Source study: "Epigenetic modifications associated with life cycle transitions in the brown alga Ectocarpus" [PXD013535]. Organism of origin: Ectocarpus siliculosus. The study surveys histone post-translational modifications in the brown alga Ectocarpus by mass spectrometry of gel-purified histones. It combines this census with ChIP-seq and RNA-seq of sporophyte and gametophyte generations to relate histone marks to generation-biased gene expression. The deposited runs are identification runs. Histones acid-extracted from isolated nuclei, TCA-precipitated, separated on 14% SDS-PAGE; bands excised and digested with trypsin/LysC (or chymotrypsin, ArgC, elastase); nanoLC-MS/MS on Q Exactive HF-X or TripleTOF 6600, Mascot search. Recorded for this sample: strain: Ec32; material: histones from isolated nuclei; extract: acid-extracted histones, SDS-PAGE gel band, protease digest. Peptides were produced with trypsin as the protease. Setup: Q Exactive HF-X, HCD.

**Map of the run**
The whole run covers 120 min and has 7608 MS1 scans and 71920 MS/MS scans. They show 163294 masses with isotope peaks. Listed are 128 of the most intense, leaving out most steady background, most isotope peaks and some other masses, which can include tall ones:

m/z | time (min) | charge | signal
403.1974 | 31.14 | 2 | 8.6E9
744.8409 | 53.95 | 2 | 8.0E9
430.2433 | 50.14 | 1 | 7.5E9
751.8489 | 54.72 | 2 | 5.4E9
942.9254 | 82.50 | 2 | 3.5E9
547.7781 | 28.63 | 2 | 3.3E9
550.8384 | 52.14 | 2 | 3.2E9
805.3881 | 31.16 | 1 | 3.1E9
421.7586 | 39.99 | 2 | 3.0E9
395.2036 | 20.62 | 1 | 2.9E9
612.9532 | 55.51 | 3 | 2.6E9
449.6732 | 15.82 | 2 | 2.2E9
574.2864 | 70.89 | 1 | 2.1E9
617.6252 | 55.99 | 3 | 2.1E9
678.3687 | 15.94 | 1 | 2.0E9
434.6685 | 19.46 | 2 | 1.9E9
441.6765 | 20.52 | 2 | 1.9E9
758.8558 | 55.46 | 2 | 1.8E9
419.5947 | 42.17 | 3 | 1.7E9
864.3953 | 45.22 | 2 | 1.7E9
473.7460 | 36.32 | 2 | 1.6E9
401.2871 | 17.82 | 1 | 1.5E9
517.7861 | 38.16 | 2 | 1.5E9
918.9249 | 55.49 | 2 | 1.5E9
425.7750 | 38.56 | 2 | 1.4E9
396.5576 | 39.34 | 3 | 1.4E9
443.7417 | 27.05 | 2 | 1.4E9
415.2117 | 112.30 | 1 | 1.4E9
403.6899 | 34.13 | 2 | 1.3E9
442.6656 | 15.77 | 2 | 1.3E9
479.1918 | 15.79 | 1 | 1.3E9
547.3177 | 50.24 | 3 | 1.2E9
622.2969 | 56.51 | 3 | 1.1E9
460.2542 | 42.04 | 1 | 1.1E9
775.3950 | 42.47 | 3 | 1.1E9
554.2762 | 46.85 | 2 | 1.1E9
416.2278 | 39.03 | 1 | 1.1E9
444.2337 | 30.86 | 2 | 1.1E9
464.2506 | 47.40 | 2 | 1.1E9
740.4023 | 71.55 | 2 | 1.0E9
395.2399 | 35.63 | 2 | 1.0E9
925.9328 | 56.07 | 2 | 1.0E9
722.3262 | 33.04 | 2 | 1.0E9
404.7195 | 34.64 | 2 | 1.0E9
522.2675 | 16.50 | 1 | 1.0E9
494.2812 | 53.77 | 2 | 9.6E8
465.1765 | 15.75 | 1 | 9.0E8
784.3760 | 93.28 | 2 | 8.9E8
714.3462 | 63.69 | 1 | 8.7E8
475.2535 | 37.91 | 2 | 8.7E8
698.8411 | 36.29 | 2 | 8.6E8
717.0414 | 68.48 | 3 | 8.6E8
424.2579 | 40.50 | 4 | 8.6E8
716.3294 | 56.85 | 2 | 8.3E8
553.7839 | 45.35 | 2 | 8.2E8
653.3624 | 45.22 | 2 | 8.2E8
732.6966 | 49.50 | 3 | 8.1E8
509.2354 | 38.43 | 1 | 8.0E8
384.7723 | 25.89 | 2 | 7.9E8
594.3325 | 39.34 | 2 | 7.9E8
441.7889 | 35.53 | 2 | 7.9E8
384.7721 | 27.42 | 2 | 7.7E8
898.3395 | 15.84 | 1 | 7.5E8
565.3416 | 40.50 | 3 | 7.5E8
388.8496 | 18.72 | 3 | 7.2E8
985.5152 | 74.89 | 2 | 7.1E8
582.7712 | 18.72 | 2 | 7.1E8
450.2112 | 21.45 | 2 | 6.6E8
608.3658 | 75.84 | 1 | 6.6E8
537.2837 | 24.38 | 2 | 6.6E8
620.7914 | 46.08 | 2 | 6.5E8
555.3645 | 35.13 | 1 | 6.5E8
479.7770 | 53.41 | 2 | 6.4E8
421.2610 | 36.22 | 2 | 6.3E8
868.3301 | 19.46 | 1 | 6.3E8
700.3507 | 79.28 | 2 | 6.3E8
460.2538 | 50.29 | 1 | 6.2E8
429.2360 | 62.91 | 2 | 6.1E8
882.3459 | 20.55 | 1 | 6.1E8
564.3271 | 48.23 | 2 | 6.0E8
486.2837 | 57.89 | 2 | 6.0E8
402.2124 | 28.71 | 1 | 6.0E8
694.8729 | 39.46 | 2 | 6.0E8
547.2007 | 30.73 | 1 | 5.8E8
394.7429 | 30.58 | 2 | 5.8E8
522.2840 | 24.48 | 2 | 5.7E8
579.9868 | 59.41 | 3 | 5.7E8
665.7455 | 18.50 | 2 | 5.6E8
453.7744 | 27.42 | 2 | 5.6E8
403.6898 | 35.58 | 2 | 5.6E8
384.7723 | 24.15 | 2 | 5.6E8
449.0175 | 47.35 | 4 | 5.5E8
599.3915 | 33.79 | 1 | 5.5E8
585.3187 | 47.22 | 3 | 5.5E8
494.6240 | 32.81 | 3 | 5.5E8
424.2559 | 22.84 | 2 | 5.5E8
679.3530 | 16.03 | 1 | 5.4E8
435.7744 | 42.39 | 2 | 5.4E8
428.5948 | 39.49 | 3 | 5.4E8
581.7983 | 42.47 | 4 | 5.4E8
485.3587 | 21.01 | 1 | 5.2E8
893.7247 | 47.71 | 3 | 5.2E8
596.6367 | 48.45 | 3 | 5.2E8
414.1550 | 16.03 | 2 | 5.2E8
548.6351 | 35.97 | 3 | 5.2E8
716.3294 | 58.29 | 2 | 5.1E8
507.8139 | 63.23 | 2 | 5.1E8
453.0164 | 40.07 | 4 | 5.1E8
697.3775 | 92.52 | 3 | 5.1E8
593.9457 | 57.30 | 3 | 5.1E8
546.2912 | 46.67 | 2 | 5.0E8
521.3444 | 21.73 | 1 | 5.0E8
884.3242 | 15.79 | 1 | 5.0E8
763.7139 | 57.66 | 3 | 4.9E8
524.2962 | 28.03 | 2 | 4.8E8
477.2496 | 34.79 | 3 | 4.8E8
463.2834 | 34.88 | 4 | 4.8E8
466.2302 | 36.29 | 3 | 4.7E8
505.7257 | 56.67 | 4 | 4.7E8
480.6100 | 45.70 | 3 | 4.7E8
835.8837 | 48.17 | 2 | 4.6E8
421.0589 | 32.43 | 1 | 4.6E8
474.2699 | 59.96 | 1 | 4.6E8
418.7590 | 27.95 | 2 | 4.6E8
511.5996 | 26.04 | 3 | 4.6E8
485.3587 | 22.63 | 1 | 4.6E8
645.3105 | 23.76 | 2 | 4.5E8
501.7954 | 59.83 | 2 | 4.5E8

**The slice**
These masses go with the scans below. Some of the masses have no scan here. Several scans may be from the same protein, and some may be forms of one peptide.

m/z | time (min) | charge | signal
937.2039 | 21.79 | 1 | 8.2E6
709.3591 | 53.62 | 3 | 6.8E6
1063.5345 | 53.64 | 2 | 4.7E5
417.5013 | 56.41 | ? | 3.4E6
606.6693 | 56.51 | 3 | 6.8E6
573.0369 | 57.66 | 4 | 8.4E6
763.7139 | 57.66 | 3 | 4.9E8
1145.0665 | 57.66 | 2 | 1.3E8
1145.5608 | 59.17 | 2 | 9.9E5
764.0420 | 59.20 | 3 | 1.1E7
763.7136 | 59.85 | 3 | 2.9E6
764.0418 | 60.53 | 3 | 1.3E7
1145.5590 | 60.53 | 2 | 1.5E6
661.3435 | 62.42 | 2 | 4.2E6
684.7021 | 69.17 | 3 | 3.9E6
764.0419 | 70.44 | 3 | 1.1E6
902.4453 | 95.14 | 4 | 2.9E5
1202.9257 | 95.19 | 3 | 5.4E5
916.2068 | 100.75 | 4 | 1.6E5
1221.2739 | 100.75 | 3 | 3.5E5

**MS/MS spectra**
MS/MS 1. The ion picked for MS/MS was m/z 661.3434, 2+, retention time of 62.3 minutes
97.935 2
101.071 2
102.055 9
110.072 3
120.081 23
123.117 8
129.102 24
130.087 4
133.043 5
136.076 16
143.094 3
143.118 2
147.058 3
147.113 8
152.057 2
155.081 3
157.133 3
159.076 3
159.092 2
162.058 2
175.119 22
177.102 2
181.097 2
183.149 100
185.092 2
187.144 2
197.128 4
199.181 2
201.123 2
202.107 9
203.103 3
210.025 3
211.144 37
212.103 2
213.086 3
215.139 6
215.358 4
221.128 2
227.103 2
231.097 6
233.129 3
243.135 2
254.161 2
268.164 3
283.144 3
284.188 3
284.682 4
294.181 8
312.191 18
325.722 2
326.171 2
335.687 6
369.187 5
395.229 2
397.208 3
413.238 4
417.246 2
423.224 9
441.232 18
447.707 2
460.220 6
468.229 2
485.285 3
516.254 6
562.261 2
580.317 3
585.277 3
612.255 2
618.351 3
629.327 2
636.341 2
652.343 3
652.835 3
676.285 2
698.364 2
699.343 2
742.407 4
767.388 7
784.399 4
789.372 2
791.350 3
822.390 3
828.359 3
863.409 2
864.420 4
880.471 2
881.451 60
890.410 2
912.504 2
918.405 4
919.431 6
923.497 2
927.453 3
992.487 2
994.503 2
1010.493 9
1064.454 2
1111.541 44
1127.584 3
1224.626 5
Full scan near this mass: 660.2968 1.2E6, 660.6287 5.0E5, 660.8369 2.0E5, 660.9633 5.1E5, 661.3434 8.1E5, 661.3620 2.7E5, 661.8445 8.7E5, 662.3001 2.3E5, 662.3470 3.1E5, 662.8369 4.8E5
Labelled peaks: 175.119 [y1] | 417.246 [y3] | 784.399 [y6] | 881.451 [y7] | 1010.493 [y8] | 1111.541 [y9] | 1224.626 [y10] | 211.144 [b2] | 312.191 [b3] | 441.232 [b4] | 864.420 [y7-NH3] | 992.487 [y8-H2O] | 294.181 [b3-H2O] | 423.224 [b4-H2O] | 183.149 [a2] | 413.238 [a4] | 652.343 [p-H2O(2+)] | 652.835 [p-NH3(2+)] | 155.081 [internal PG] | 187.144 [internal IT-CO] | 197.128 [internal IT-H2O] | 203.103 [internal TE-CO] | 213.086 [internal TE-H2O] | 215.139 [internal IT] | 227.103 [internal EP] | 231.097 [internal TE] | 243.135 [internal LE] | 102.055 [immonium E] | 120.081 [immonium F] | 136.076 [immonium Y]
Ranking:
1. PITEPGFYLER | 99%
From: Ribulose bisphosphate carboxylase small subunit (rbcS, P24395)

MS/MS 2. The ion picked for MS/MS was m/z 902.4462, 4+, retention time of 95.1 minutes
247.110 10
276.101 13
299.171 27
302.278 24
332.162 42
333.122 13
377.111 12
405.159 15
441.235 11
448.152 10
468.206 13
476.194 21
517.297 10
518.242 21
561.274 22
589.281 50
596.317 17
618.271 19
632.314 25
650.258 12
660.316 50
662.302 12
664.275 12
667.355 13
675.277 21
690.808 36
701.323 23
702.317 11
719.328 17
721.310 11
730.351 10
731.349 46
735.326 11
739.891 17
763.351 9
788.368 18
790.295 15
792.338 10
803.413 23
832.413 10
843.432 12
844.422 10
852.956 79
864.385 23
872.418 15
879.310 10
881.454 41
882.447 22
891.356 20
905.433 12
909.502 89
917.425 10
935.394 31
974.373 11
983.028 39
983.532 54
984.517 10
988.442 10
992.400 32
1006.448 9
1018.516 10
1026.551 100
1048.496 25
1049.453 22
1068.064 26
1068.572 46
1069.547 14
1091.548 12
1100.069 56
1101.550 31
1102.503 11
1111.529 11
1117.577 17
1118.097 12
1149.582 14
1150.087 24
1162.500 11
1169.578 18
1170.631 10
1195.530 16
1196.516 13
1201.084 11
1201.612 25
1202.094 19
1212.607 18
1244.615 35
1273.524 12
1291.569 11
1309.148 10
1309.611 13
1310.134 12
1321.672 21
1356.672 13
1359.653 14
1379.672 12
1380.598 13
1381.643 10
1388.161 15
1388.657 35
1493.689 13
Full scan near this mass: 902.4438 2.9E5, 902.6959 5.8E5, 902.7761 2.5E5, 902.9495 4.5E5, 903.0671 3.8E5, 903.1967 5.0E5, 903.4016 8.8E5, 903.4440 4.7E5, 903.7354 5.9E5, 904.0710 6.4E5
Labelled peaks: 881.454 [y7] | 441.235 [y7(2+)] | 1111.529 [y9] | 1321.672 [y11] | 803.413 [y13(2+)] | 852.956 [y14(2+)] | 909.502 [y15(2+)] | 983.028 [y16(2+)] | 1026.551 [y17(2+)] | 1100.069 [y18(2+)] | 1149.582 [y19(2+)] | 1201.084 [y20(2+)] | 1244.615 [y21(2+)] | 1309.148 [y22(2+)] | 1359.653 [y23(2+)] | 1388.161 [y24(2+)] | 299.171 [b3] | 561.274 [b5] | 632.314 [b6] | 719.328 [b7] | 832.413 [b8] | 1068.064 [y18-CH4SO(2+)] | 1091.548 [y18-NH3(2+)] | 1379.672 [y24-NH3(2+)] | 701.323 [b7-H2O] | 702.317 [b7-NH3] | 872.418 [b9-NH3] | 1102.503 [b11-NH3] | 1291.569 [b13-H2O] | 983.532 [y16(2+)+i] | 1068.572 [y18-CH4SO(2+)+i] | 1150.087 [y19(2+)+i] | 1388.657 [y24(2+)+i]
Ranking:
1. INAFDASIGTESCVM(ox)SFIVQRPITEPGFYLER | 99%
From: Ribulose bisphosphate carboxylase small subunit (rbcS, P24395)

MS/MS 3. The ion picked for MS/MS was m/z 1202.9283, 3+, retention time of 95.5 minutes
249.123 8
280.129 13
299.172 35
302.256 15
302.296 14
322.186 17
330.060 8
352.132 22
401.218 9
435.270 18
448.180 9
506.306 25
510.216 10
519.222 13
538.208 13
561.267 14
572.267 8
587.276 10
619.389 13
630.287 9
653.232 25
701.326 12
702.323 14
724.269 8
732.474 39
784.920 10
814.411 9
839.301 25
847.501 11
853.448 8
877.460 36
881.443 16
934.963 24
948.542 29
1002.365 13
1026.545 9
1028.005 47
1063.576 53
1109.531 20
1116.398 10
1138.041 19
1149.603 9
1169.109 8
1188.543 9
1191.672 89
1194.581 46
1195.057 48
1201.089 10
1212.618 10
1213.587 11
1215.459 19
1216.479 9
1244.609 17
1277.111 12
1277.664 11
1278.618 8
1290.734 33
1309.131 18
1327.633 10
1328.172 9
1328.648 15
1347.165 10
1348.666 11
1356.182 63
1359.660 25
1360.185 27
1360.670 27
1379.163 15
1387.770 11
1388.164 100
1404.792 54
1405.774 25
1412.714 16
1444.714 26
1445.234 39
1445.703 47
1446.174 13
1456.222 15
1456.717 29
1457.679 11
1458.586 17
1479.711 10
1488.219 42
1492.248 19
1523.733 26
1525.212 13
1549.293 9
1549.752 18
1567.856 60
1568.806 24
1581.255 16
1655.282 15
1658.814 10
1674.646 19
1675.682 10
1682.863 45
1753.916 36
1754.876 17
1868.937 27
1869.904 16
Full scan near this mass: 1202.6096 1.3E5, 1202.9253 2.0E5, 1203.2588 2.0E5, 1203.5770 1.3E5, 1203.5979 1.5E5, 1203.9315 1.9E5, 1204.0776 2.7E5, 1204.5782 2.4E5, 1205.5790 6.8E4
The same neutral mass as scan 2, in a different charge state and at about the same time. The peaks in common include that scan's y7, y17(2+), y19(2+), y20(2+), y21(2+), y22(2+), y23(2+) and y24(2+).
Labelled peaks: 881.443 [y7] | 1026.545 [y17(2+)] | 1149.603 [y19(2+)] | 1201.089 [y20(2+)] | 1244.609 [y21(2+)] | 1309.131 [y22(2+)] | 1359.660 [y23(2+)] | 1388.164 [y24(2+)] | 1444.714 [y25(2+)] | 1488.219 [y26(2+)] | 1523.733 [y27(2+)] | 1581.255 [y28(2+)] | 299.172 [b3] | 561.267 [b5] | 1212.618 [y21-CH4SO(2+)] | 1379.163 [y24-H2O(2+)] | 1412.714 [y25-CH4SO(2+)] | 1456.222 [y26-CH4SO(2+)] | 1479.711 [y26-NH3(2+)] | 701.326 [b7-H2O] | 814.411 [b8-H2O] | 1188.543 [b12-H2O] | 448.180 [internal NAFD] | 1456.717 [y26-CH4SO(2+)+i]
Ranking:
1. INAFDASIGTESCVM(ox)SFIVQRPITEPGFYLER | 90%
From: Ribulose bisphosphate carboxylase small subunit (rbcS, P24395)

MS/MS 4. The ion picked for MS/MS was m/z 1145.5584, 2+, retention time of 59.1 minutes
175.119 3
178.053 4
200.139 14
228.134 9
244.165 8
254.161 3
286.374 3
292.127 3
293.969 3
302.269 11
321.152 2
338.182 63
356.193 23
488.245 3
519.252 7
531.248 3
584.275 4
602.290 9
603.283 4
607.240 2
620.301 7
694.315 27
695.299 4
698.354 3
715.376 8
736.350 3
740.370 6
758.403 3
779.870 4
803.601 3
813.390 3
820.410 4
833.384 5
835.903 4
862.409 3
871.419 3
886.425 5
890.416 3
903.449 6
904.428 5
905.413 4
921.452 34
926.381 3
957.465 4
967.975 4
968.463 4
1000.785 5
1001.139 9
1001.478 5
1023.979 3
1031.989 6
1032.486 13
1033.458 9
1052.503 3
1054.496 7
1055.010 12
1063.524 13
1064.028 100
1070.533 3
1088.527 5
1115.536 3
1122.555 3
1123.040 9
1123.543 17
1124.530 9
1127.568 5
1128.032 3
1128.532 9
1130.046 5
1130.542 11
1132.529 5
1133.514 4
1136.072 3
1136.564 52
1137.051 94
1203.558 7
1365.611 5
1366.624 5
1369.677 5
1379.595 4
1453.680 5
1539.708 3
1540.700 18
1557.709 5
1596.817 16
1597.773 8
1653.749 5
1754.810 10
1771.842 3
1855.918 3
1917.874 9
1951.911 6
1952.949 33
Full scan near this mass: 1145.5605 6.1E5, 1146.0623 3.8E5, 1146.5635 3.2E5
Labelled peaks: 338.182 [y2] | 694.315 [y6] | 921.452 [y8] | 1557.709 [y14] | 835.903 [y15(2+)] | 1771.842 [y16] | 886.425 [y16(2+)] | 967.975 [y17(2+)] | 1031.989 [y18(2+)] | 1088.527 [y19(2+)] | 228.134 [b2] | 356.193 [b3] | 519.252 [b4] | 620.301 [b5] | 820.410 [b7] | 1070.533 [b9] | 1369.677 [b12] | 1596.817 [b14] | 1952.949 [b18] | 1055.010 [b19(2+)] | 321.152 [y2-NH3] | 833.384 [y7-NH3] | 903.449 [y8-H2O] | 904.428 [y8-NH3] | 1032.486 [y9-H2O] | 1033.458 [y9-NH3] | 1132.529 [y10-NH3] | 1203.558 [y11-NH3] | 1366.624 [y12-NH3] | 1453.680 [y13-NH3] | 1539.708 [y14-H2O] | 1540.700 [y14-NH3] | 1754.810 [y16-NH3] | 1917.874 [y17-NH3] | 602.290 [b5-H2O] | 603.283 [b5-NH3] | 715.376 [b6-H2O] | 890.416 [b8-NH3] | 1052.503 [b9-H2O] | 1123.543 [b10-H2O] | 1124.530 [b10-NH3] | 968.463 [b18-NH3(2+)] | 200.139 [a2] | 1136.564 [p-H2O(2+)] | 1137.051 [p-NH3(2+)] | 254.161 [internal RP] | 292.127 [internal QY]
Ranking:
1. NIQYTISSYAVQ(deam)ARPSGDRY | 98%
From: Ribulose bisphosphate carboxylase small subunit (rbcS, P24395)

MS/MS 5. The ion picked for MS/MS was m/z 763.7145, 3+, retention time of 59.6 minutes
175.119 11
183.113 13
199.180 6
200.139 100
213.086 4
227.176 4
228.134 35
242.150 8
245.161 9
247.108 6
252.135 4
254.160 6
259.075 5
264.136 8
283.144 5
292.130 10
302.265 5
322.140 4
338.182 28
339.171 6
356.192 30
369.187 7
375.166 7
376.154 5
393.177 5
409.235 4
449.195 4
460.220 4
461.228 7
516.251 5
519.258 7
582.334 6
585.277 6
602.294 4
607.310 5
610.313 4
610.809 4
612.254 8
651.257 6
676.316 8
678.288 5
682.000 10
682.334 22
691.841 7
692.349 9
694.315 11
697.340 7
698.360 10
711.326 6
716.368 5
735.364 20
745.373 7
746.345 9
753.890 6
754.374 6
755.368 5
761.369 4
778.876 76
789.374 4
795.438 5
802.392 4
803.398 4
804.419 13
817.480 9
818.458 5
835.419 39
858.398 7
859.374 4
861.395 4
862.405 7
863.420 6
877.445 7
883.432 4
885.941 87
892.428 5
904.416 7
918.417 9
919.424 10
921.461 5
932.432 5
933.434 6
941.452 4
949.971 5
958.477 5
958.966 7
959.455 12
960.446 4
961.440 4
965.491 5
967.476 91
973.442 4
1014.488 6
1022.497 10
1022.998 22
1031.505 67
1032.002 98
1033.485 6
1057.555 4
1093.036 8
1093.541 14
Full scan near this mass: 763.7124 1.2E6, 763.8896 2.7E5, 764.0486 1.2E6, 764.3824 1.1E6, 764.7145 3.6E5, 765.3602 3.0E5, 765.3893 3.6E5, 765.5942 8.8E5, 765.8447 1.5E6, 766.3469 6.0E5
Compared with scan 4, this peptide measures about 0.98 Da lighter. Shared peaks include that scan's b2, b3, b4, y2, y6 and y8. Shifted by that mass, divided by the ion's charge: scan 4's y15(2+) to 835.419, y16(2+) to 885.941, y17(2+) to 967.476, y18(2+) to 1031.505.
Labelled peaks: 338.182 [y2] | 694.315 [y6] | 921.461 [y8] | 461.228 [y8(2+)] | 610.313 [y11(2+)] | 691.841 [y12(2+)] | 735.364 [y13(2+)] | 778.876 [y14(2+)] | 835.419 [y15(2+)] | 885.941 [y16(2+)] | 967.476 [y17(2+)] | 1031.505 [y18(2+)] | 228.134 [b2] | 356.192 [b3] | 519.258 [b4] | 247.108 [y4-NH3(2+)] | 516.251 [y9-H2O(2+)] | 958.477 [y17-H2O(2+)] | 958.966 [y17-NH3(2+)] | 1022.497 [y18-H2O(2+)] | 1022.998 [y18-NH3(2+)] | 602.294 [b5-H2O] | 716.368 [b6-NH3] | 803.398 [b7-NH3] | 200.139 [a2] | 242.150 [internal IQ] | 254.160 [internal RP] | 264.136 [internal QY-CO] | 292.130 [internal QY] | 322.140 [internal SYA] | 375.166 [internal QYT-H2O] | 393.177 [internal QYT] | 610.809 [y11(2+)+i] | 1032.002 [y18(2+)+i]
Ranking:
1. NIQYTISSYAVQARPSGDRY | 99%
From: Ribulose bisphosphate carboxylase small subunit (rbcS, P24395)

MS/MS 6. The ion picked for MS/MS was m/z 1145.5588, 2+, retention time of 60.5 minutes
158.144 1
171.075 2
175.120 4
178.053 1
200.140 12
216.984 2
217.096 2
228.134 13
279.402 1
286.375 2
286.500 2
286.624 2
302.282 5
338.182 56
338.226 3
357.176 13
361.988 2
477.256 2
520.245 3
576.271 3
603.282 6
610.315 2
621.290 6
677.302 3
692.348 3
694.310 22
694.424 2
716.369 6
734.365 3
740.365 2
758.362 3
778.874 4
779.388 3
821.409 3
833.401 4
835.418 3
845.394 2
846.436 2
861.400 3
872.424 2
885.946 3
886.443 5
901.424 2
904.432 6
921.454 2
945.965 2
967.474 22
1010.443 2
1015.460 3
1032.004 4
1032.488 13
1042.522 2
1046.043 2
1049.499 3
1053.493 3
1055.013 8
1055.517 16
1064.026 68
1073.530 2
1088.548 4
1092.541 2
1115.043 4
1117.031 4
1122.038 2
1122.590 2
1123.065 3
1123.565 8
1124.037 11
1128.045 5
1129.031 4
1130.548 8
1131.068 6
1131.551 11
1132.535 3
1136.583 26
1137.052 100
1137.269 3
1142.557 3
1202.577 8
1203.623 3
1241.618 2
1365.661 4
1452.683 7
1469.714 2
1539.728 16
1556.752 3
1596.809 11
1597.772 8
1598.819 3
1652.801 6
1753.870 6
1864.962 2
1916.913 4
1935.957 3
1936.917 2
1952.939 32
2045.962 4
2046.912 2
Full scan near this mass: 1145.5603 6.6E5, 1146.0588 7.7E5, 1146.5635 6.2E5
The same precursor as scan 4. A modification may sit on another residue here, which would move the fragments between the two sites. Recurring here: scan 4's b14, b18, b19(2+), y2, y6, y8, y18(2+) and y19(2+).
Labelled peaks: 338.182 [y2] | 694.310 [y6] | 921.454 [y8] | 1049.499 [y9] | 610.315 [y11(2+)] | 1469.714 [y13] | 1556.752 [y14] | 778.874 [y14(2+)] | 835.418 [y15(2+)] | 885.946 [y16(2+)] | 967.474 [y17(2+)] | 1032.004 [y18(2+)] | 1088.548 [y19(2+)] | 228.134 [b2] | 357.176 [b3] | 520.245 [b4] | 621.290 [b5] | 734.365 [b6] | 821.409 [b7] | 1142.557 [b10] | 1241.618 [b11] | 1596.809 [b14] | 1952.939 [b18] | 1055.013 [b19(2+)] | 677.302 [y6-NH3] | 833.401 [y7-NH3] | 904.432 [y8-NH3] | 1032.488 [y9-NH3] | 1130.548 [y10-H2O] | 1131.551 [y10-NH3] | 1202.577 [y11-NH3] | 1365.661 [y12-NH3] | 1452.683 [y13-NH3] | 1539.728 [y14-NH3] | 1652.801 [y15-NH3] | 1753.870 [y16-NH3] | 1916.913 [y17-NH3] | 2045.962 [y18-NH3] | 603.282 [b5-H2O] | 716.369 [b6-H2O] | 1053.493 [b9-H2O] | 200.140 [a2] | 1137.052 [p-NH3(2+)] | 886.443 [y16(2+)+i] | 1055.517 [b19(2+)+i]
Ranking:
1. NIQ(deam)YTISSYAVQARPSGDRY | 99%
From: Ribulose bisphosphate carboxylase small subunit (rbcS, P24395)

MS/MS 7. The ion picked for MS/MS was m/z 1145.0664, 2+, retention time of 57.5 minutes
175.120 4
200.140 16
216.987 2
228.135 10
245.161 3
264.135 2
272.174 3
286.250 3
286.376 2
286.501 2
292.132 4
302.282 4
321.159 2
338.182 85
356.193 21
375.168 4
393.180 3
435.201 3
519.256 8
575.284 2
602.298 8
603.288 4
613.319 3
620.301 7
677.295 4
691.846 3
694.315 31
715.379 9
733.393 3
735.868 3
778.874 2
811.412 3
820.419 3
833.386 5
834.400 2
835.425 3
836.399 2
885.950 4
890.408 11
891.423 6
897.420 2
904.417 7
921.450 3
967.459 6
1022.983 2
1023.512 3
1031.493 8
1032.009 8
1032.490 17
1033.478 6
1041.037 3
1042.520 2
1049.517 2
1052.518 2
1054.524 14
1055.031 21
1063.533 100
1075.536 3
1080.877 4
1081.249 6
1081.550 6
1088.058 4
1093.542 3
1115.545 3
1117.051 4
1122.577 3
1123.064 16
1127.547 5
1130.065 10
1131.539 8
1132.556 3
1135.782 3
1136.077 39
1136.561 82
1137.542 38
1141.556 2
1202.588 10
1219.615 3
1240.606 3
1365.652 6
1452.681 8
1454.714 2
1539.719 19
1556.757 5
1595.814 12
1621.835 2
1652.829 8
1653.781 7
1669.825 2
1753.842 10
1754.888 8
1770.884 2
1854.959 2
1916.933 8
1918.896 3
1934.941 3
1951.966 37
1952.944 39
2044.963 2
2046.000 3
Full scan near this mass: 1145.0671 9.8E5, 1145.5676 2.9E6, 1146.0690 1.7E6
Same neutral mass as scan 5, in a different charge state, but 2 min earlier. Recurring here: scan 5's y6, y8, y12(2+), y14(2+), y15(2+), y16(2+), y17(2+) and y18(2+).
Labelled peaks: 338.182 [y2] | 694.315 [y6] | 921.450 [y8] | 1049.517 [y9] | 1219.615 [y11] | 691.846 [y12(2+)] | 1556.757 [y14] | 778.874 [y14(2+)] | 1669.825 [y15] | 835.425 [y15(2+)] | 1770.884 [y16] | 885.950 [y16(2+)] | 967.459 [y17(2+)] | 1031.493 [y18(2+)] | 1088.058 [y19(2+)] | 228.135 [b2] | 356.193 [b3] | 519.256 [b4] | 620.301 [b5] | 733.393 [b6] | 820.419 [b7] | 1141.556 [b10] | 1240.606 [b11] | 1595.814 [b14] | 1951.966 [b18] | 1054.524 [b19(2+)] | 321.159 [y2-NH3] | 435.201 [y3-H2O] | 677.295 [y6-NH3] | 833.386 [y7-NH3] | 904.417 [y8-NH3] | 1032.490 [y9-NH3] | 1131.539 [y10-NH3] | 1202.588 [y11-NH3] | 1365.652 [y12-NH3] | 1452.681 [y13-NH3] | 1539.719 [y14-NH3] | 1652.829 [y15-NH3] | 1753.842 [y16-NH3] | 1916.933 [y17-NH3] | 2044.963 [y18-NH3] | 1022.983 [y18-NH3(2+)] | 602.298 [b5-H2O] | 603.288 [b5-NH3] | 715.379 [b6-H2O] | 890.408 [b8-NH3] | 1052.518 [b9-H2O] | 1934.941 [b18-NH3] | 200.140 [a2] | 1136.077 [p-H2O(2+)] | 1136.561 [p-NH3(2+)] | 264.135 [internal QY-CO] | 292.132 [internal QY] | 375.168 [internal QYT-H2O] | 393.180 [internal QYT] | 1055.031 [b19(2+)+i]
Ranking:
1. NIQYTISSYAVQARPSGDRY | 99%
From: Ribulose bisphosphate carboxylase small subunit (rbcS, P24395)

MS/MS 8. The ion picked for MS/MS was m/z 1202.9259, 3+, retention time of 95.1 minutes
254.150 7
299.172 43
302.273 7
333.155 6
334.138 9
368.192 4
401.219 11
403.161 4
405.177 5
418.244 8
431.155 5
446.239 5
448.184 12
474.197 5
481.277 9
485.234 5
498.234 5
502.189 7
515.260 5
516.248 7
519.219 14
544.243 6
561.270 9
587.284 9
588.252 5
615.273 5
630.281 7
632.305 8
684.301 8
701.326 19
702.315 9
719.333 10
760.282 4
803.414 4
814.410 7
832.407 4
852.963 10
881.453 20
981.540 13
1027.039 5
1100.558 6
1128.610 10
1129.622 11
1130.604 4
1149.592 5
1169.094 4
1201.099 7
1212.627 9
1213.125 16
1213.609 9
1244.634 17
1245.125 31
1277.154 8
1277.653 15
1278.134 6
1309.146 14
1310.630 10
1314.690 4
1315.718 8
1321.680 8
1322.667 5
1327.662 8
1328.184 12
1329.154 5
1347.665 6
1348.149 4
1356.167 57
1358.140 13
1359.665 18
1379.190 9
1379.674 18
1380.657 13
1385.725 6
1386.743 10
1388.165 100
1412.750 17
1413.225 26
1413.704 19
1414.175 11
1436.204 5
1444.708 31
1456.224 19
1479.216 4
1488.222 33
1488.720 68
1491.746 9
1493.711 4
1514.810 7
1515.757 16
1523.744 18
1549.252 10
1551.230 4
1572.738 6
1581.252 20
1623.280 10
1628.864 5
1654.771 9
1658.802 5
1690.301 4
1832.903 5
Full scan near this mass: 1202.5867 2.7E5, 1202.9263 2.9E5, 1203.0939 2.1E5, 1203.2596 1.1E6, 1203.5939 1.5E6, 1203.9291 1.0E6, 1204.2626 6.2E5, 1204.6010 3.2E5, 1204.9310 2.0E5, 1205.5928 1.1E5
Same neutral mass as scan 2, in a different charge state and at about the same time. Shared peaks include scan 2's y13(2+), y14(2+), y19(2+), y20(2+), y21(2+), y22(2+), y23(2+) and y24(2+).
Labelled peaks: 881.453 [y7] | 1321.680 [y11] | 803.414 [y13(2+)] | 852.963 [y14(2+)] | 1149.592 [y19(2+)] | 1201.099 [y20(2+)] | 1244.634 [y21(2+)] | 1309.146 [y22(2+)] | 1359.665 [y23(2+)] | 1388.165 [y24(2+)] | 1444.708 [y25(2+)] | 1488.222 [y26(2+)] | 1523.744 [y27(2+)] | 1581.252 [y28(2+)] | 1654.771 [y29(2+)] | 1690.301 [y30(2+)] | 299.172 [b3] | 446.239 [b4] | 561.270 [b5] | 632.305 [b6] | 719.333 [b7] | 832.407 [b8] | 1169.094 [y20-CH4SO(2+)] | 1327.662 [y23-CH4SO(2+)] | 1356.167 [y24-CH4SO(2+)] | 1379.190 [y24-H2O(2+)] | 1379.674 [y24-NH3(2+)] | 1436.204 [y25-NH3(2+)] | 1456.224 [y26-CH4SO(2+)] | 1479.216 [y26-H2O(2+)] | 1491.746 [y27-CH4SO(2+)] | 1549.252 [y28-CH4SO(2+)] | 1572.738 [y28-NH3(2+)] | 544.243 [b5-NH3] | 615.273 [b6-NH3] | 701.326 [b7-H2O] | 702.315 [b7-NH3] | 814.410 [b8-H2O] | 418.244 [a4] | 333.155 [internal NAF] | 334.138 [internal AFD] | 405.177 [internal AFDA] | 448.184 [internal NAFD] | 1245.125 [y21(2+)+i] | 1488.720 [y26(2+)+i]
Ranking:
1. INAFDASIGTESCVM(ox)SFIVQRPITEPGFYLER | 99%
From: Ribulose bisphosphate carboxylase small subunit (rbcS, P24395)

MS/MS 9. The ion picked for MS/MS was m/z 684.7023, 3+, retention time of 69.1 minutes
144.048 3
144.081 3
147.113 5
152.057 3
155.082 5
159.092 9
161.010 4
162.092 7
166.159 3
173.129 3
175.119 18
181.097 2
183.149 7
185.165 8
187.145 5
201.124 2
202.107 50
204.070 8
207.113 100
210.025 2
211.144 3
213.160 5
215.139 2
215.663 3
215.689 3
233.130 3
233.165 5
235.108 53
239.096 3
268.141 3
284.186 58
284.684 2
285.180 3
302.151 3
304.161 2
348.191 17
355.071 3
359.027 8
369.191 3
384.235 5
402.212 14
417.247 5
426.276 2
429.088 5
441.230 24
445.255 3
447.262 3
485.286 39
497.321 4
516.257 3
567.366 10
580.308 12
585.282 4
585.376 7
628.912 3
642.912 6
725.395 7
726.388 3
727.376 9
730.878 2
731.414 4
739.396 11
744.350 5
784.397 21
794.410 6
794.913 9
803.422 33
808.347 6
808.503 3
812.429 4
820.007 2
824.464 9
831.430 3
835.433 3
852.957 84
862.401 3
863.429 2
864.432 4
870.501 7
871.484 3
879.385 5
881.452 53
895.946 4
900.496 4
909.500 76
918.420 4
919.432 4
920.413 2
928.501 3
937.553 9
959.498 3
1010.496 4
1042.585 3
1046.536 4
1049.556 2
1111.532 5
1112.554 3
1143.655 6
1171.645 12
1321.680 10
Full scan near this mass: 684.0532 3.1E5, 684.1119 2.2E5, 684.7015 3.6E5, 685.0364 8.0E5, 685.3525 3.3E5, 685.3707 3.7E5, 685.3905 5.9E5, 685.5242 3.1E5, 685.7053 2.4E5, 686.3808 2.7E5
Compared with scan 1, this peptide measures about 730.41 Da heavier. Recurring here: that scan's y1, y3, y6, y7, y8 and y9. Shifted by that mass: scan 1's b4 to 1171.645 (b10 here).
Labelled peaks: 175.119 [y1] | 304.161 [y2] | 417.247 [y3] | 580.308 [y4] | 727.376 [y5] | 784.397 [y6] | 881.452 [y7] | 441.230 [y7(2+)] | 1010.496 [y8] | 1111.532 [y9] | 1321.680 [y11] | 739.396 [y12(2+)] | 803.422 [y13(2+)] | 852.957 [y14(2+)] | 909.500 [y15(2+)] | 235.108 [b2] | 348.191 [b3] | 447.262 [b4] | 731.414 [b6] | 1171.645 [b10] | 864.432 [y7-NH3] | 730.878 [y12-NH3(2+)] | 794.410 [y13-H2O(2+)] | 794.913 [y13-NH3(2+)] | 900.496 [y15-H2O(2+)] | 207.113 [a2] | 1143.655 [a10] | 155.082 [internal PG] | 183.149 [internal PI-CO] | 185.165 [internal IV-CO] | 187.145 [internal IT-CO] | 211.144 [internal PI] | 213.160 [internal IV] | 215.139 [internal IT] | 302.151 [internal PGF] | 384.235 [internal VQR] | 497.321 [internal IVQR]
Ranking:
1. SFIVQRPITEPGFYLER | 99%
From: Ribulose bisphosphate carboxylase small subunit (rbcS, P24395)

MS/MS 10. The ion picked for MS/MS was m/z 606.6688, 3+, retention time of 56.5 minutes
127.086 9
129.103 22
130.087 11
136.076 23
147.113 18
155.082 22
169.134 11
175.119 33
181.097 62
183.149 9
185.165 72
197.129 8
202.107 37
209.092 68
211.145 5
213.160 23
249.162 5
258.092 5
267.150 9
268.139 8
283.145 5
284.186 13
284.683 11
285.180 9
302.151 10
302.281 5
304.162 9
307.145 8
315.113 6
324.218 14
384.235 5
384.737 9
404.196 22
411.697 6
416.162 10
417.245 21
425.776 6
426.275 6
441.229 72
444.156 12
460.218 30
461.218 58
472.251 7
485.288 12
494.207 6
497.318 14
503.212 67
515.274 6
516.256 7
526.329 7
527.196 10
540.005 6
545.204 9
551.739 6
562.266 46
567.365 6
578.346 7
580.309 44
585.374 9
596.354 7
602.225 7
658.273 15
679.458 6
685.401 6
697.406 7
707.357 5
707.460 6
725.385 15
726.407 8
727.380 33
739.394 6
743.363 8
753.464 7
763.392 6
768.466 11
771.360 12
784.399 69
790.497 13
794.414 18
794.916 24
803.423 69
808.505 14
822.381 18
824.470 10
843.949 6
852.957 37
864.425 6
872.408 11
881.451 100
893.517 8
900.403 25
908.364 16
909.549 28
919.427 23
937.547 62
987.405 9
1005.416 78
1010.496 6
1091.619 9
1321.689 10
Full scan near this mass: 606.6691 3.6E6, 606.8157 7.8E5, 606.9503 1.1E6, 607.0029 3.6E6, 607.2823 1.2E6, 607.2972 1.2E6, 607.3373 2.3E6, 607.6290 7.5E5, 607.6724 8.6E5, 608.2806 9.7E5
Against scan 9, the neutral mass is about 234.10 Da lighter. Shared peaks include scan 9's y6, y7, y7(2+), y8, y11, y12(2+), y13(2+) and y14(2+). Moved by the same mass: scan 9's b4 to 213.160 (b2 here), b6 to 497.318 (b4 here), b10 to 937.547 (b8 here).
Labelled peaks: 175.119 [y1] | 304.162 [y2] | 417.245 [y3] | 580.309 [y4] | 727.380 [y5] | 784.399 [y6] | 881.451 [y7] | 441.229 [y7(2+)] | 1010.496 [y8] | 1321.689 [y11] | 739.394 [y12(2+)] | 803.423 [y13(2+)] | 852.957 [y14(2+)] | 213.160 [b2] | 497.318 [b4] | 249.162 [b4(2+)] | 707.460 [b6] | 808.505 [b7] | 937.547 [b8] | 1091.619 [b10] | 864.425 [y7-NH3] | 794.414 [y13-H2O(2+)] | 794.916 [y13-NH3(2+)] | 843.949 [y14-H2O(2+)] | 790.497 [b7-H2O] | 185.165 [a2] | 679.458 [a6] | 909.549 [a8] | 127.086 [internal PG-CO] | 155.082 [internal PG] | 183.149 [internal PI-CO] | 211.145 [internal PI] | 302.151 [internal PGF] | 384.235 [internal VQR] | 136.076 [immonium Y]
Ranking:
1. IVQRPITEPGFYLER | 99%
From: Ribulose bisphosphate carboxylase small subunit (rbcS, P24395)

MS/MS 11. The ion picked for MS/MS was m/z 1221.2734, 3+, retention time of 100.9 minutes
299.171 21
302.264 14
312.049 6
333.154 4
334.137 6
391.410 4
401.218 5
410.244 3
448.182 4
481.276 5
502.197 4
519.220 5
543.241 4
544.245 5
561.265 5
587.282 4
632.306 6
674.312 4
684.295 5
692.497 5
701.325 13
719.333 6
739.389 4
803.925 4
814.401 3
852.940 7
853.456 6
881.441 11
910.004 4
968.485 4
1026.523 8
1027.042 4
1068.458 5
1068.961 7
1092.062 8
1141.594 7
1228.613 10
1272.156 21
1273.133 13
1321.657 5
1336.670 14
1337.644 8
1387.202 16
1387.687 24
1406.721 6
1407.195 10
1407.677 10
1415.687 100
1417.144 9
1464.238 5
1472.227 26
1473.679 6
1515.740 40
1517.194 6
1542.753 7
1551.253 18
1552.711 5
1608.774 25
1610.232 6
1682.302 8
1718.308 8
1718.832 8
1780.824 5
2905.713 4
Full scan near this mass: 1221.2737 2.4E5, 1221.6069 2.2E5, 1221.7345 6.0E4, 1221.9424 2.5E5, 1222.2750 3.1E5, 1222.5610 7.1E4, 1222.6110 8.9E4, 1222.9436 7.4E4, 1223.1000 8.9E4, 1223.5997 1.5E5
Against scan 3, this peptide measures about 55.04 Da heavier. The peaks in common include that scan's b3, b5, y7 and y17(2+). Shifted by that mass, divided by the ion's charge: that scan's y22(2+) to 1336.670, y23(2+) to 1387.202, y24(2+) to 1415.687, y25(2+) to 1472.227, y26(2+) to 1515.740.
Labelled peaks: 881.441 [y7] | 1321.657 [y11] | 739.389 [y12(2+)] | 852.940 [y14(2+)] | 1026.523 [y17(2+)] | 1092.062 [y18(2+)] | 1141.594 [y19(2+)] | 1336.670 [y22(2+)] | 1387.202 [y23(2+)] | 1415.687 [y24(2+)] | 1472.227 [y25(2+)] | 1515.740 [y26(2+)] | 1551.253 [y27(2+)] | 1608.774 [y28(2+)] | 1682.302 [y29(2+)] | 299.171 [b3] | 561.265 [b5] | 632.306 [b6] | 719.333 [b7] | 1406.721 [y24-H2O(2+)] | 1407.195 [y24-NH3(2+)] | 1542.753 [y27-NH3(2+)] | 544.245 [b5-NH3] | 701.325 [b7-H2O] | 814.401 [b8-H2O] | 333.154 [internal NAF] | 334.137 [internal AFD] | 448.182 [internal NAFD]
Ranking:
1. INAFDASIGTE(me)SC(cam)VMSFIVQRPITEPGFYLER | 65%
2. INAFDASIGTESC(cam)VMSFIVQR(me)PITEPGFYLER | 25%
These differ only in where the modification sits.
From: Ribulose bisphosphate carboxylase small subunit (rbcS, P24395)

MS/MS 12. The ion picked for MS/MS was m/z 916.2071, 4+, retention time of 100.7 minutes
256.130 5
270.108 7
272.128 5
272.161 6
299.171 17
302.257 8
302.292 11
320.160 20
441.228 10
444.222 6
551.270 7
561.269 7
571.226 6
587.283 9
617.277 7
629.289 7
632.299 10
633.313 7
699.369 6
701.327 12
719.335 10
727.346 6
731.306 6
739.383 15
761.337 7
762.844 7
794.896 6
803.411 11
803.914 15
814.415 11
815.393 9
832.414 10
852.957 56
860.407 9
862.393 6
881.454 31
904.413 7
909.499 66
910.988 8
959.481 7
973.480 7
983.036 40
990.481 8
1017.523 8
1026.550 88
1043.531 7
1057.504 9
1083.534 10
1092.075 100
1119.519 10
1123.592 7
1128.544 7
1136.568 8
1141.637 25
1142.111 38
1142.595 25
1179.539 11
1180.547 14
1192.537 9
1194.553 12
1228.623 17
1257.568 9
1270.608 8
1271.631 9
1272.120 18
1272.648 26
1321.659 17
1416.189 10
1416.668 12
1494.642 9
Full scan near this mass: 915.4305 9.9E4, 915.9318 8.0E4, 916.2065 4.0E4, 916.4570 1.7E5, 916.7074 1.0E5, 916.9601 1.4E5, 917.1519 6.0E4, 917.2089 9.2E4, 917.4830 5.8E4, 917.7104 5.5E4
Compared with scan 3, the neutral mass is about 55.04 Da heavier. The peaks in common include that scan's b3, b5, y7 and y17(2+).
Labelled peaks: 881.454 [y7] | 441.228 [y7(2+)] | 1321.659 [y11] | 739.383 [y12(2+)] | 803.411 [y13(2+)] | 852.957 [y14(2+)] | 909.499 [y15(2+)] | 983.036 [y16(2+)] | 1026.550 [y17(2+)] | 1092.075 [y18(2+)] | 299.171 [b3] | 561.269 [b5] | 632.299 [b6] | 719.335 [b7] | 832.414 [b8] | 990.481 [b10] | 794.896 [y13-NH3(2+)] | 701.327 [b7-H2O] | 814.415 [b8-H2O] | 815.393 [b8-NH3] | 973.480 [b10-NH3] | 272.161 [internal ASI] | 803.914 [y13(2+)+i]
Ranking:
1. INAFDASIGTE(me)SC(cam)VMSFIVQRPITEPGFYLER | 90%
From: Ribulose bisphosphate carboxylase small subunit (rbcS, P24395)

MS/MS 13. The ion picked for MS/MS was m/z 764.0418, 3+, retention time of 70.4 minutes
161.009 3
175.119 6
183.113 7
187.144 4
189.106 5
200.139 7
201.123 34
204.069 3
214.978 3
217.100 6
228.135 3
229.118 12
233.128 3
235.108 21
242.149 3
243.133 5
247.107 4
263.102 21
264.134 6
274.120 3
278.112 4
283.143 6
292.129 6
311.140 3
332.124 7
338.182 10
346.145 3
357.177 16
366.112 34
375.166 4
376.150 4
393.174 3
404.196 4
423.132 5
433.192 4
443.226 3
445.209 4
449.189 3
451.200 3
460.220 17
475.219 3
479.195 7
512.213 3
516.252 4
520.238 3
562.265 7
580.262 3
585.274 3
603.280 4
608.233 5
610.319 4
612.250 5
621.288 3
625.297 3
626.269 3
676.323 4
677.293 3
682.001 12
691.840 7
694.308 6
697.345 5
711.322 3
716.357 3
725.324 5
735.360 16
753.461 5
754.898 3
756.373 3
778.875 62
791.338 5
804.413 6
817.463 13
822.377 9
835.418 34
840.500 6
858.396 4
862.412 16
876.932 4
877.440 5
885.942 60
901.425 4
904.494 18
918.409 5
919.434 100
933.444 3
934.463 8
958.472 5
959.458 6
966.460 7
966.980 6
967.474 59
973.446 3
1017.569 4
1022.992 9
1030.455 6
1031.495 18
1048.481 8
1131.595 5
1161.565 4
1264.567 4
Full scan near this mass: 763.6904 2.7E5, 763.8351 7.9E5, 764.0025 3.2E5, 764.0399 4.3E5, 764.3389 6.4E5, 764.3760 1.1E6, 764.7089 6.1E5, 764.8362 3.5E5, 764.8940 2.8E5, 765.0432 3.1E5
The same neutral mass as scan 6, in a different charge state, but 10 min later. A modification may sit on another residue here, which would move the fragments between the two sites. Recurring here: scan 6's b4, b5, y2, y6, y14(2+), y15(2+), y16(2+) and y17(2+).
Labelled peaks: 338.182 [y2] | 694.308 [y6] | 691.840 [y12(2+)] | 735.360 [y13(2+)] | 778.875 [y14(2+)] | 835.418 [y15(2+)] | 885.942 [y16(2+)] | 967.474 [y17(2+)] | 1031.495 [y18(2+)] | 229.118 [b2] | 357.177 [b3] | 520.238 [b4] | 621.288 [b5] | 247.107 [y4-NH3(2+)] | 677.293 [y6-NH3] | 516.252 [y9-H2O(2+)] | 876.932 [y16-H2O(2+)] | 958.472 [y17-H2O(2+)] | 1022.992 [y18-NH3(2+)] | 603.280 [b5-H2O] | 716.357 [b6-H2O] | 201.123 [a2] | 200.139 [internal VQ-CO] | 228.135 [internal VQ] | 235.108 [internal YA] | 242.149 [internal IQ] | 264.134 [internal QY-CO] | 292.129 [internal QY] | 375.166 [internal QYT-H2O] | 393.174 [internal QYT] | 877.440 [y16-H2O(2+)+i]
Ranking:
1. N(deam)IQYTISSYAVQARPSGDRY | 98%
From: Ribulose bisphosphate carboxylase small subunit (rbcS, P24395)

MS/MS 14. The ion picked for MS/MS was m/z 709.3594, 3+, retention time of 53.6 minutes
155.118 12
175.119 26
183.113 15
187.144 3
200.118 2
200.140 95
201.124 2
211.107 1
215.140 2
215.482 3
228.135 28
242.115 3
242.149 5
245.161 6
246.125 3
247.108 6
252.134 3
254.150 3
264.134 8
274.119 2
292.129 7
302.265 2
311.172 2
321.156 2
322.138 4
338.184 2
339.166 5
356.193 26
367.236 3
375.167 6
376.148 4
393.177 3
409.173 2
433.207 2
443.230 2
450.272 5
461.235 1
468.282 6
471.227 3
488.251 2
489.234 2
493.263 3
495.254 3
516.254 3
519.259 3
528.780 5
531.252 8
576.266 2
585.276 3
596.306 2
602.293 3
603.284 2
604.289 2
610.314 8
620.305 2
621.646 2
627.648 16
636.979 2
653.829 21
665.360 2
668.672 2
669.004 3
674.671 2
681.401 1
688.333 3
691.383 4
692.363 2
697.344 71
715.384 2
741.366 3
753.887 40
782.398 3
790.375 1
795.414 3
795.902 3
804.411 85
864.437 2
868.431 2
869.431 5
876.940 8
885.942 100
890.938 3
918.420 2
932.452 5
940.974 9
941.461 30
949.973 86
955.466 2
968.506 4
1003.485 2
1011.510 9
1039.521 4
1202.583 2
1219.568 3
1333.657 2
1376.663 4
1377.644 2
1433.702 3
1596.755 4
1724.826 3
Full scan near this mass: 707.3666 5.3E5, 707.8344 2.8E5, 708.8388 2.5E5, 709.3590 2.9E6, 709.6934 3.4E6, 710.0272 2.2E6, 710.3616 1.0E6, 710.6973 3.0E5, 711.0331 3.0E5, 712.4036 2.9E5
Compared with scan 7, the neutral mass is about 163.06 Da lighter. Shared peaks include scan 7's b2, b3, b4 and b5. Shifted by that mass, divided by the ion's charge: scan 7's y2 to 175.119 (y1 here), y6 to 531.252 (y5 here), y12(2+) to 610.314 (y11(2+) here), y14(2+) to 697.344 (y13(2+) here), y15(2+) to 753.887 (y14(2+) here).
Labelled peaks: 175.119 [y1] | 531.252 [y5] | 493.263 [y9(2+)] | 528.780 [y10(2+)] | 610.314 [y11(2+)] | 653.829 [y12(2+)] | 697.344 [y13(2+)] | 753.887 [y14(2+)] | 804.411 [y15(2+)] | 885.942 [y16(2+)] | 949.973 [y17(2+)] | 228.135 [b2] | 356.193 [b3] | 519.259 [b4] | 620.305 [b5] | 741.366 [y7-NH3] | 869.431 [y8-NH3] | 1039.521 [y10-NH3] | 1202.583 [y11-NH3] | 1376.663 [y13-NH3] | 688.333 [y13-H2O(2+)] | 795.414 [y15-H2O(2+)] | 795.902 [y15-NH3(2+)] | 876.940 [y16-H2O(2+)] | 940.974 [y17-H2O(2+)] | 941.461 [y17-NH3(2+)] | 211.107 [b2-NH3] | 338.184 [b3-H2O] | 339.166 [b3-NH3] | 602.293 [b5-H2O] | 603.284 [b5-NH3] | 715.384 [b6-H2O] | 200.140 [a2] | 183.113 [internal IS-H2O] | 187.144 [internal TI-CO] | 201.124 [internal IS] | 215.140 [internal TI] | 242.115 [internal PSG] | 242.149 [internal IQ] | 264.134 [internal QY-CO] | 292.129 [internal QY] | 322.138 [internal SYA] | 375.167 [internal QYT-H2O] | 393.177 [internal QYT] | 409.173 [internal SSYA]
Ranking:
1. NIQYTISSYAVQARPSGDR | 99%
From: Ribulose bisphosphate carboxylase small subunit (rbcS, P24395)

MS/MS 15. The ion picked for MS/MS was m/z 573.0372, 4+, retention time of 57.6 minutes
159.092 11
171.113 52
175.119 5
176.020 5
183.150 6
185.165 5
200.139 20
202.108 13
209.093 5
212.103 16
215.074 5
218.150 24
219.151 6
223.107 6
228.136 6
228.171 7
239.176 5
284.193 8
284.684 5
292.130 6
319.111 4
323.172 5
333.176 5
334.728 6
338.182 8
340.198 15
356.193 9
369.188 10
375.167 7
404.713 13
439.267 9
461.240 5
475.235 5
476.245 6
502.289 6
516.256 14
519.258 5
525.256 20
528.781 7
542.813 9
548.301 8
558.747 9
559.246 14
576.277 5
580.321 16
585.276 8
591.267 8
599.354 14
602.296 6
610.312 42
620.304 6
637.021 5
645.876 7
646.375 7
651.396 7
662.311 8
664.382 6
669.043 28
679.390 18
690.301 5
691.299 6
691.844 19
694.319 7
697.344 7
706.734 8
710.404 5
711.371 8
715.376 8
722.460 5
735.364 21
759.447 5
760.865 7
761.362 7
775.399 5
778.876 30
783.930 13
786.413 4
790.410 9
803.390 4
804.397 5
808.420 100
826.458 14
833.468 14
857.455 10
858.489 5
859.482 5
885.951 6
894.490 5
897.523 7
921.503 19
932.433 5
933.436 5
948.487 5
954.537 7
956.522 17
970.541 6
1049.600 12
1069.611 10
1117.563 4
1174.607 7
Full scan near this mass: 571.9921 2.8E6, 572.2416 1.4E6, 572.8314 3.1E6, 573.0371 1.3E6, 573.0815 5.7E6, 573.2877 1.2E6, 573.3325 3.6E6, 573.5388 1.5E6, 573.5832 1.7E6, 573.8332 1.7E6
The same neutral mass as scan 7, in a different charge state and at about the same time. Recurring here: scan 7's b3, b4, b5, y2, y6, y12(2+), y14(2+) and y16(2+).
Labelled peaks: 338.182 [y2] | 694.319 [y6] | 525.256 [y9(2+)] | 610.312 [y11(2+)] | 691.844 [y12(2+)] | 735.364 [y13(2+)] | 778.876 [y14(2+)] | 885.951 [y16(2+)] | 228.136 [b2] | 356.193 [b3] | 519.258 [b4] | 620.304 [b5] | 516.256 [y9-H2O(2+)] | 602.296 [b5-H2O] | 715.376 [b6-H2O] | 803.390 [b7-NH3] | 200.139 [a2]
Ranking:
1. NIQYTISSYAVQARPSGDRY | 99%
From: Ribulose bisphosphate carboxylase small subunit (rbcS, P24395)
Further peaks fit a co-eluting peptide: AVLPNKVFEAAVKIPYSKDAK, charge 4, m/z 572.83; its peaks: 171.113 [b2] | 218.150 [y2] | 333.176 [y3] | 548.301 [y5] | 711.371 [y6] | 722.460 [b7] | 808.420 [y7] | 921.503 [y8] | 1049.600 [y9] | 1069.611 [b10]

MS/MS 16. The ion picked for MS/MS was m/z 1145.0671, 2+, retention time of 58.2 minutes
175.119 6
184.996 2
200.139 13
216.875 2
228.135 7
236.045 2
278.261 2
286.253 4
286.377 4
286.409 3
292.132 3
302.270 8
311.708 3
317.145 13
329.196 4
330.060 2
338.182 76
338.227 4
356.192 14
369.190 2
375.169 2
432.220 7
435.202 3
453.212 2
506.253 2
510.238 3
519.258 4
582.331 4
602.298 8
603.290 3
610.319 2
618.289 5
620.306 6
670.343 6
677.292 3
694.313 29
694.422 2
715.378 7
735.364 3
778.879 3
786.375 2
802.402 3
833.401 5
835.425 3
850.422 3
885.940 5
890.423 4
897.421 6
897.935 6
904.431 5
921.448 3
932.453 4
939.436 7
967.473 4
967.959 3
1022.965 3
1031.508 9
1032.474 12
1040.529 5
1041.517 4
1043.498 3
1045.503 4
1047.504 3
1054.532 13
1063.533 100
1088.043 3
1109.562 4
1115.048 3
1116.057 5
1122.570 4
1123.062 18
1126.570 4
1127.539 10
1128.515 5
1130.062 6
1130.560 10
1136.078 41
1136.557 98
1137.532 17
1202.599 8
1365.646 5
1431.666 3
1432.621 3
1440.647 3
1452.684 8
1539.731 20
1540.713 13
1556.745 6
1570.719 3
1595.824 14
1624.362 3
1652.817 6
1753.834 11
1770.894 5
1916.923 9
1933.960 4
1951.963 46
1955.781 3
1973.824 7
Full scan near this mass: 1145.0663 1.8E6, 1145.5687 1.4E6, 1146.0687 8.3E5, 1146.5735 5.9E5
The same neutral mass as scan 15, at another charge. Recurring here: that scan's b4, b5, y2, y6, y11(2+), y13(2+), y14(2+) and y16(2+).
Labelled peaks: 338.182 [y2] | 453.212 [y3] | 510.238 [y4] | 694.313 [y6] | 850.422 [y7] | 921.448 [y8] | 610.319 [y11(2+)] | 735.364 [y13(2+)] | 1556.745 [y14] | 778.879 [y14(2+)] | 835.425 [y15(2+)] | 1770.894 [y16] | 885.940 [y16(2+)] | 1933.960 [y17] | 967.473 [y17(2+)] | 1031.508 [y18(2+)] | 1088.043 [y19(2+)] | 228.135 [b2] | 356.192 [b3] | 519.258 [b4] | 620.306 [b5] | 1595.824 [b14] | 1951.963 [b18] | 1054.532 [b19(2+)] | 435.202 [y3-H2O] | 677.292 [y6-NH3] | 833.401 [y7-NH3] | 904.431 [y8-NH3] | 1032.474 [y9-NH3] | 1130.560 [y10-H2O] | 1202.599 [y11-NH3] | 1365.646 [y12-NH3] | 1452.684 [y13-NH3] | 1539.731 [y14-NH3] | 1652.817 [y15-NH3] | 1753.834 [y16-NH3] | 1916.923 [y17-NH3] | 602.298 [b5-H2O] | 715.378 [b6-H2O] | 802.402 [b7-H2O] | 890.423 [b8-NH3] | 967.959 [b18-NH3(2+)] | 200.139 [a2] | 1136.078 [p-H2O(2+)] | 1136.557 [p-NH3(2+)] | 292.132 [internal QY]
Ranking:
1. NIQYTISSYAVQARPSGDRY | 99%
From: Ribulose bisphosphate carboxylase small subunit (rbcS, P24395)

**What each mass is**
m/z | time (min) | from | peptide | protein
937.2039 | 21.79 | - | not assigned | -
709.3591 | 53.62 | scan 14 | NIQYTISSYAVQARPSGDR | rbcS
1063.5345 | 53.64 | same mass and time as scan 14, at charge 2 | NIQYTISSYAVQARPSGDR | rbcS
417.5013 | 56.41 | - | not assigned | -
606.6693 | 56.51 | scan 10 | IVQRPITEPGFYLER | rbcS
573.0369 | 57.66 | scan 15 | NIQYTISSYAVQARPSGDRY | rbcS
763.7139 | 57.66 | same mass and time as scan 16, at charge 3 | NIQYTISSYAVQARPSGDRY | rbcS
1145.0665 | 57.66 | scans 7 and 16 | NIQYTISSYAVQARPSGDRY | rbcS
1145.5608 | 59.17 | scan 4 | NIQYTISSYAVQ(deam)ARPSGDRY | rbcS
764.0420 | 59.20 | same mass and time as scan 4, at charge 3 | NIQYTISSYAVQ(deam)ARPSGDRY | rbcS
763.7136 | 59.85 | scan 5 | NIQYTISSYAVQARPSGDRY | rbcS
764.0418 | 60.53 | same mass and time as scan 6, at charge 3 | NIQ(deam)YTISSYAVQARPSGDRY | rbcS
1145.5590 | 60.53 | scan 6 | NIQ(deam)YTISSYAVQARPSGDRY | rbcS
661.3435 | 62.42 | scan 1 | PITEPGFYLER | rbcS
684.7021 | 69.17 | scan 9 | SFIVQRPITEPGFYLER | rbcS
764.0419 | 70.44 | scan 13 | N(deam)IQYTISSYAVQARPSGDRY | rbcS
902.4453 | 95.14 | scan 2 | INAFDASIGTESCVM(ox)SFIVQRPITEPGFYLER | rbcS
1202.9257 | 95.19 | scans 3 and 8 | INAFDASIGTESCVM(ox)SFIVQRPITEPGFYLER | rbcS
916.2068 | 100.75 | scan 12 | INAFDASIGTE(me)SC(cam)VMSFIVQRPITEPGFYLER | rbcS
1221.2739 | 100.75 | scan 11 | INAFDASIGTE(me)SC(cam)VMSFIVQRPITEPGFYLER (site uncertain) | rbcS

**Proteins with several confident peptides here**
- Scans 1, 2, 3, 4, 5, 6, 7, 8, 9, 10, 11, 12, 13, 14, 15 and 16: 6 peptides of Ribulose bisphosphate carboxylase small subunit (rbcS, P24395). These scans cover residues 82-113 and 120-139 of its 139 residues.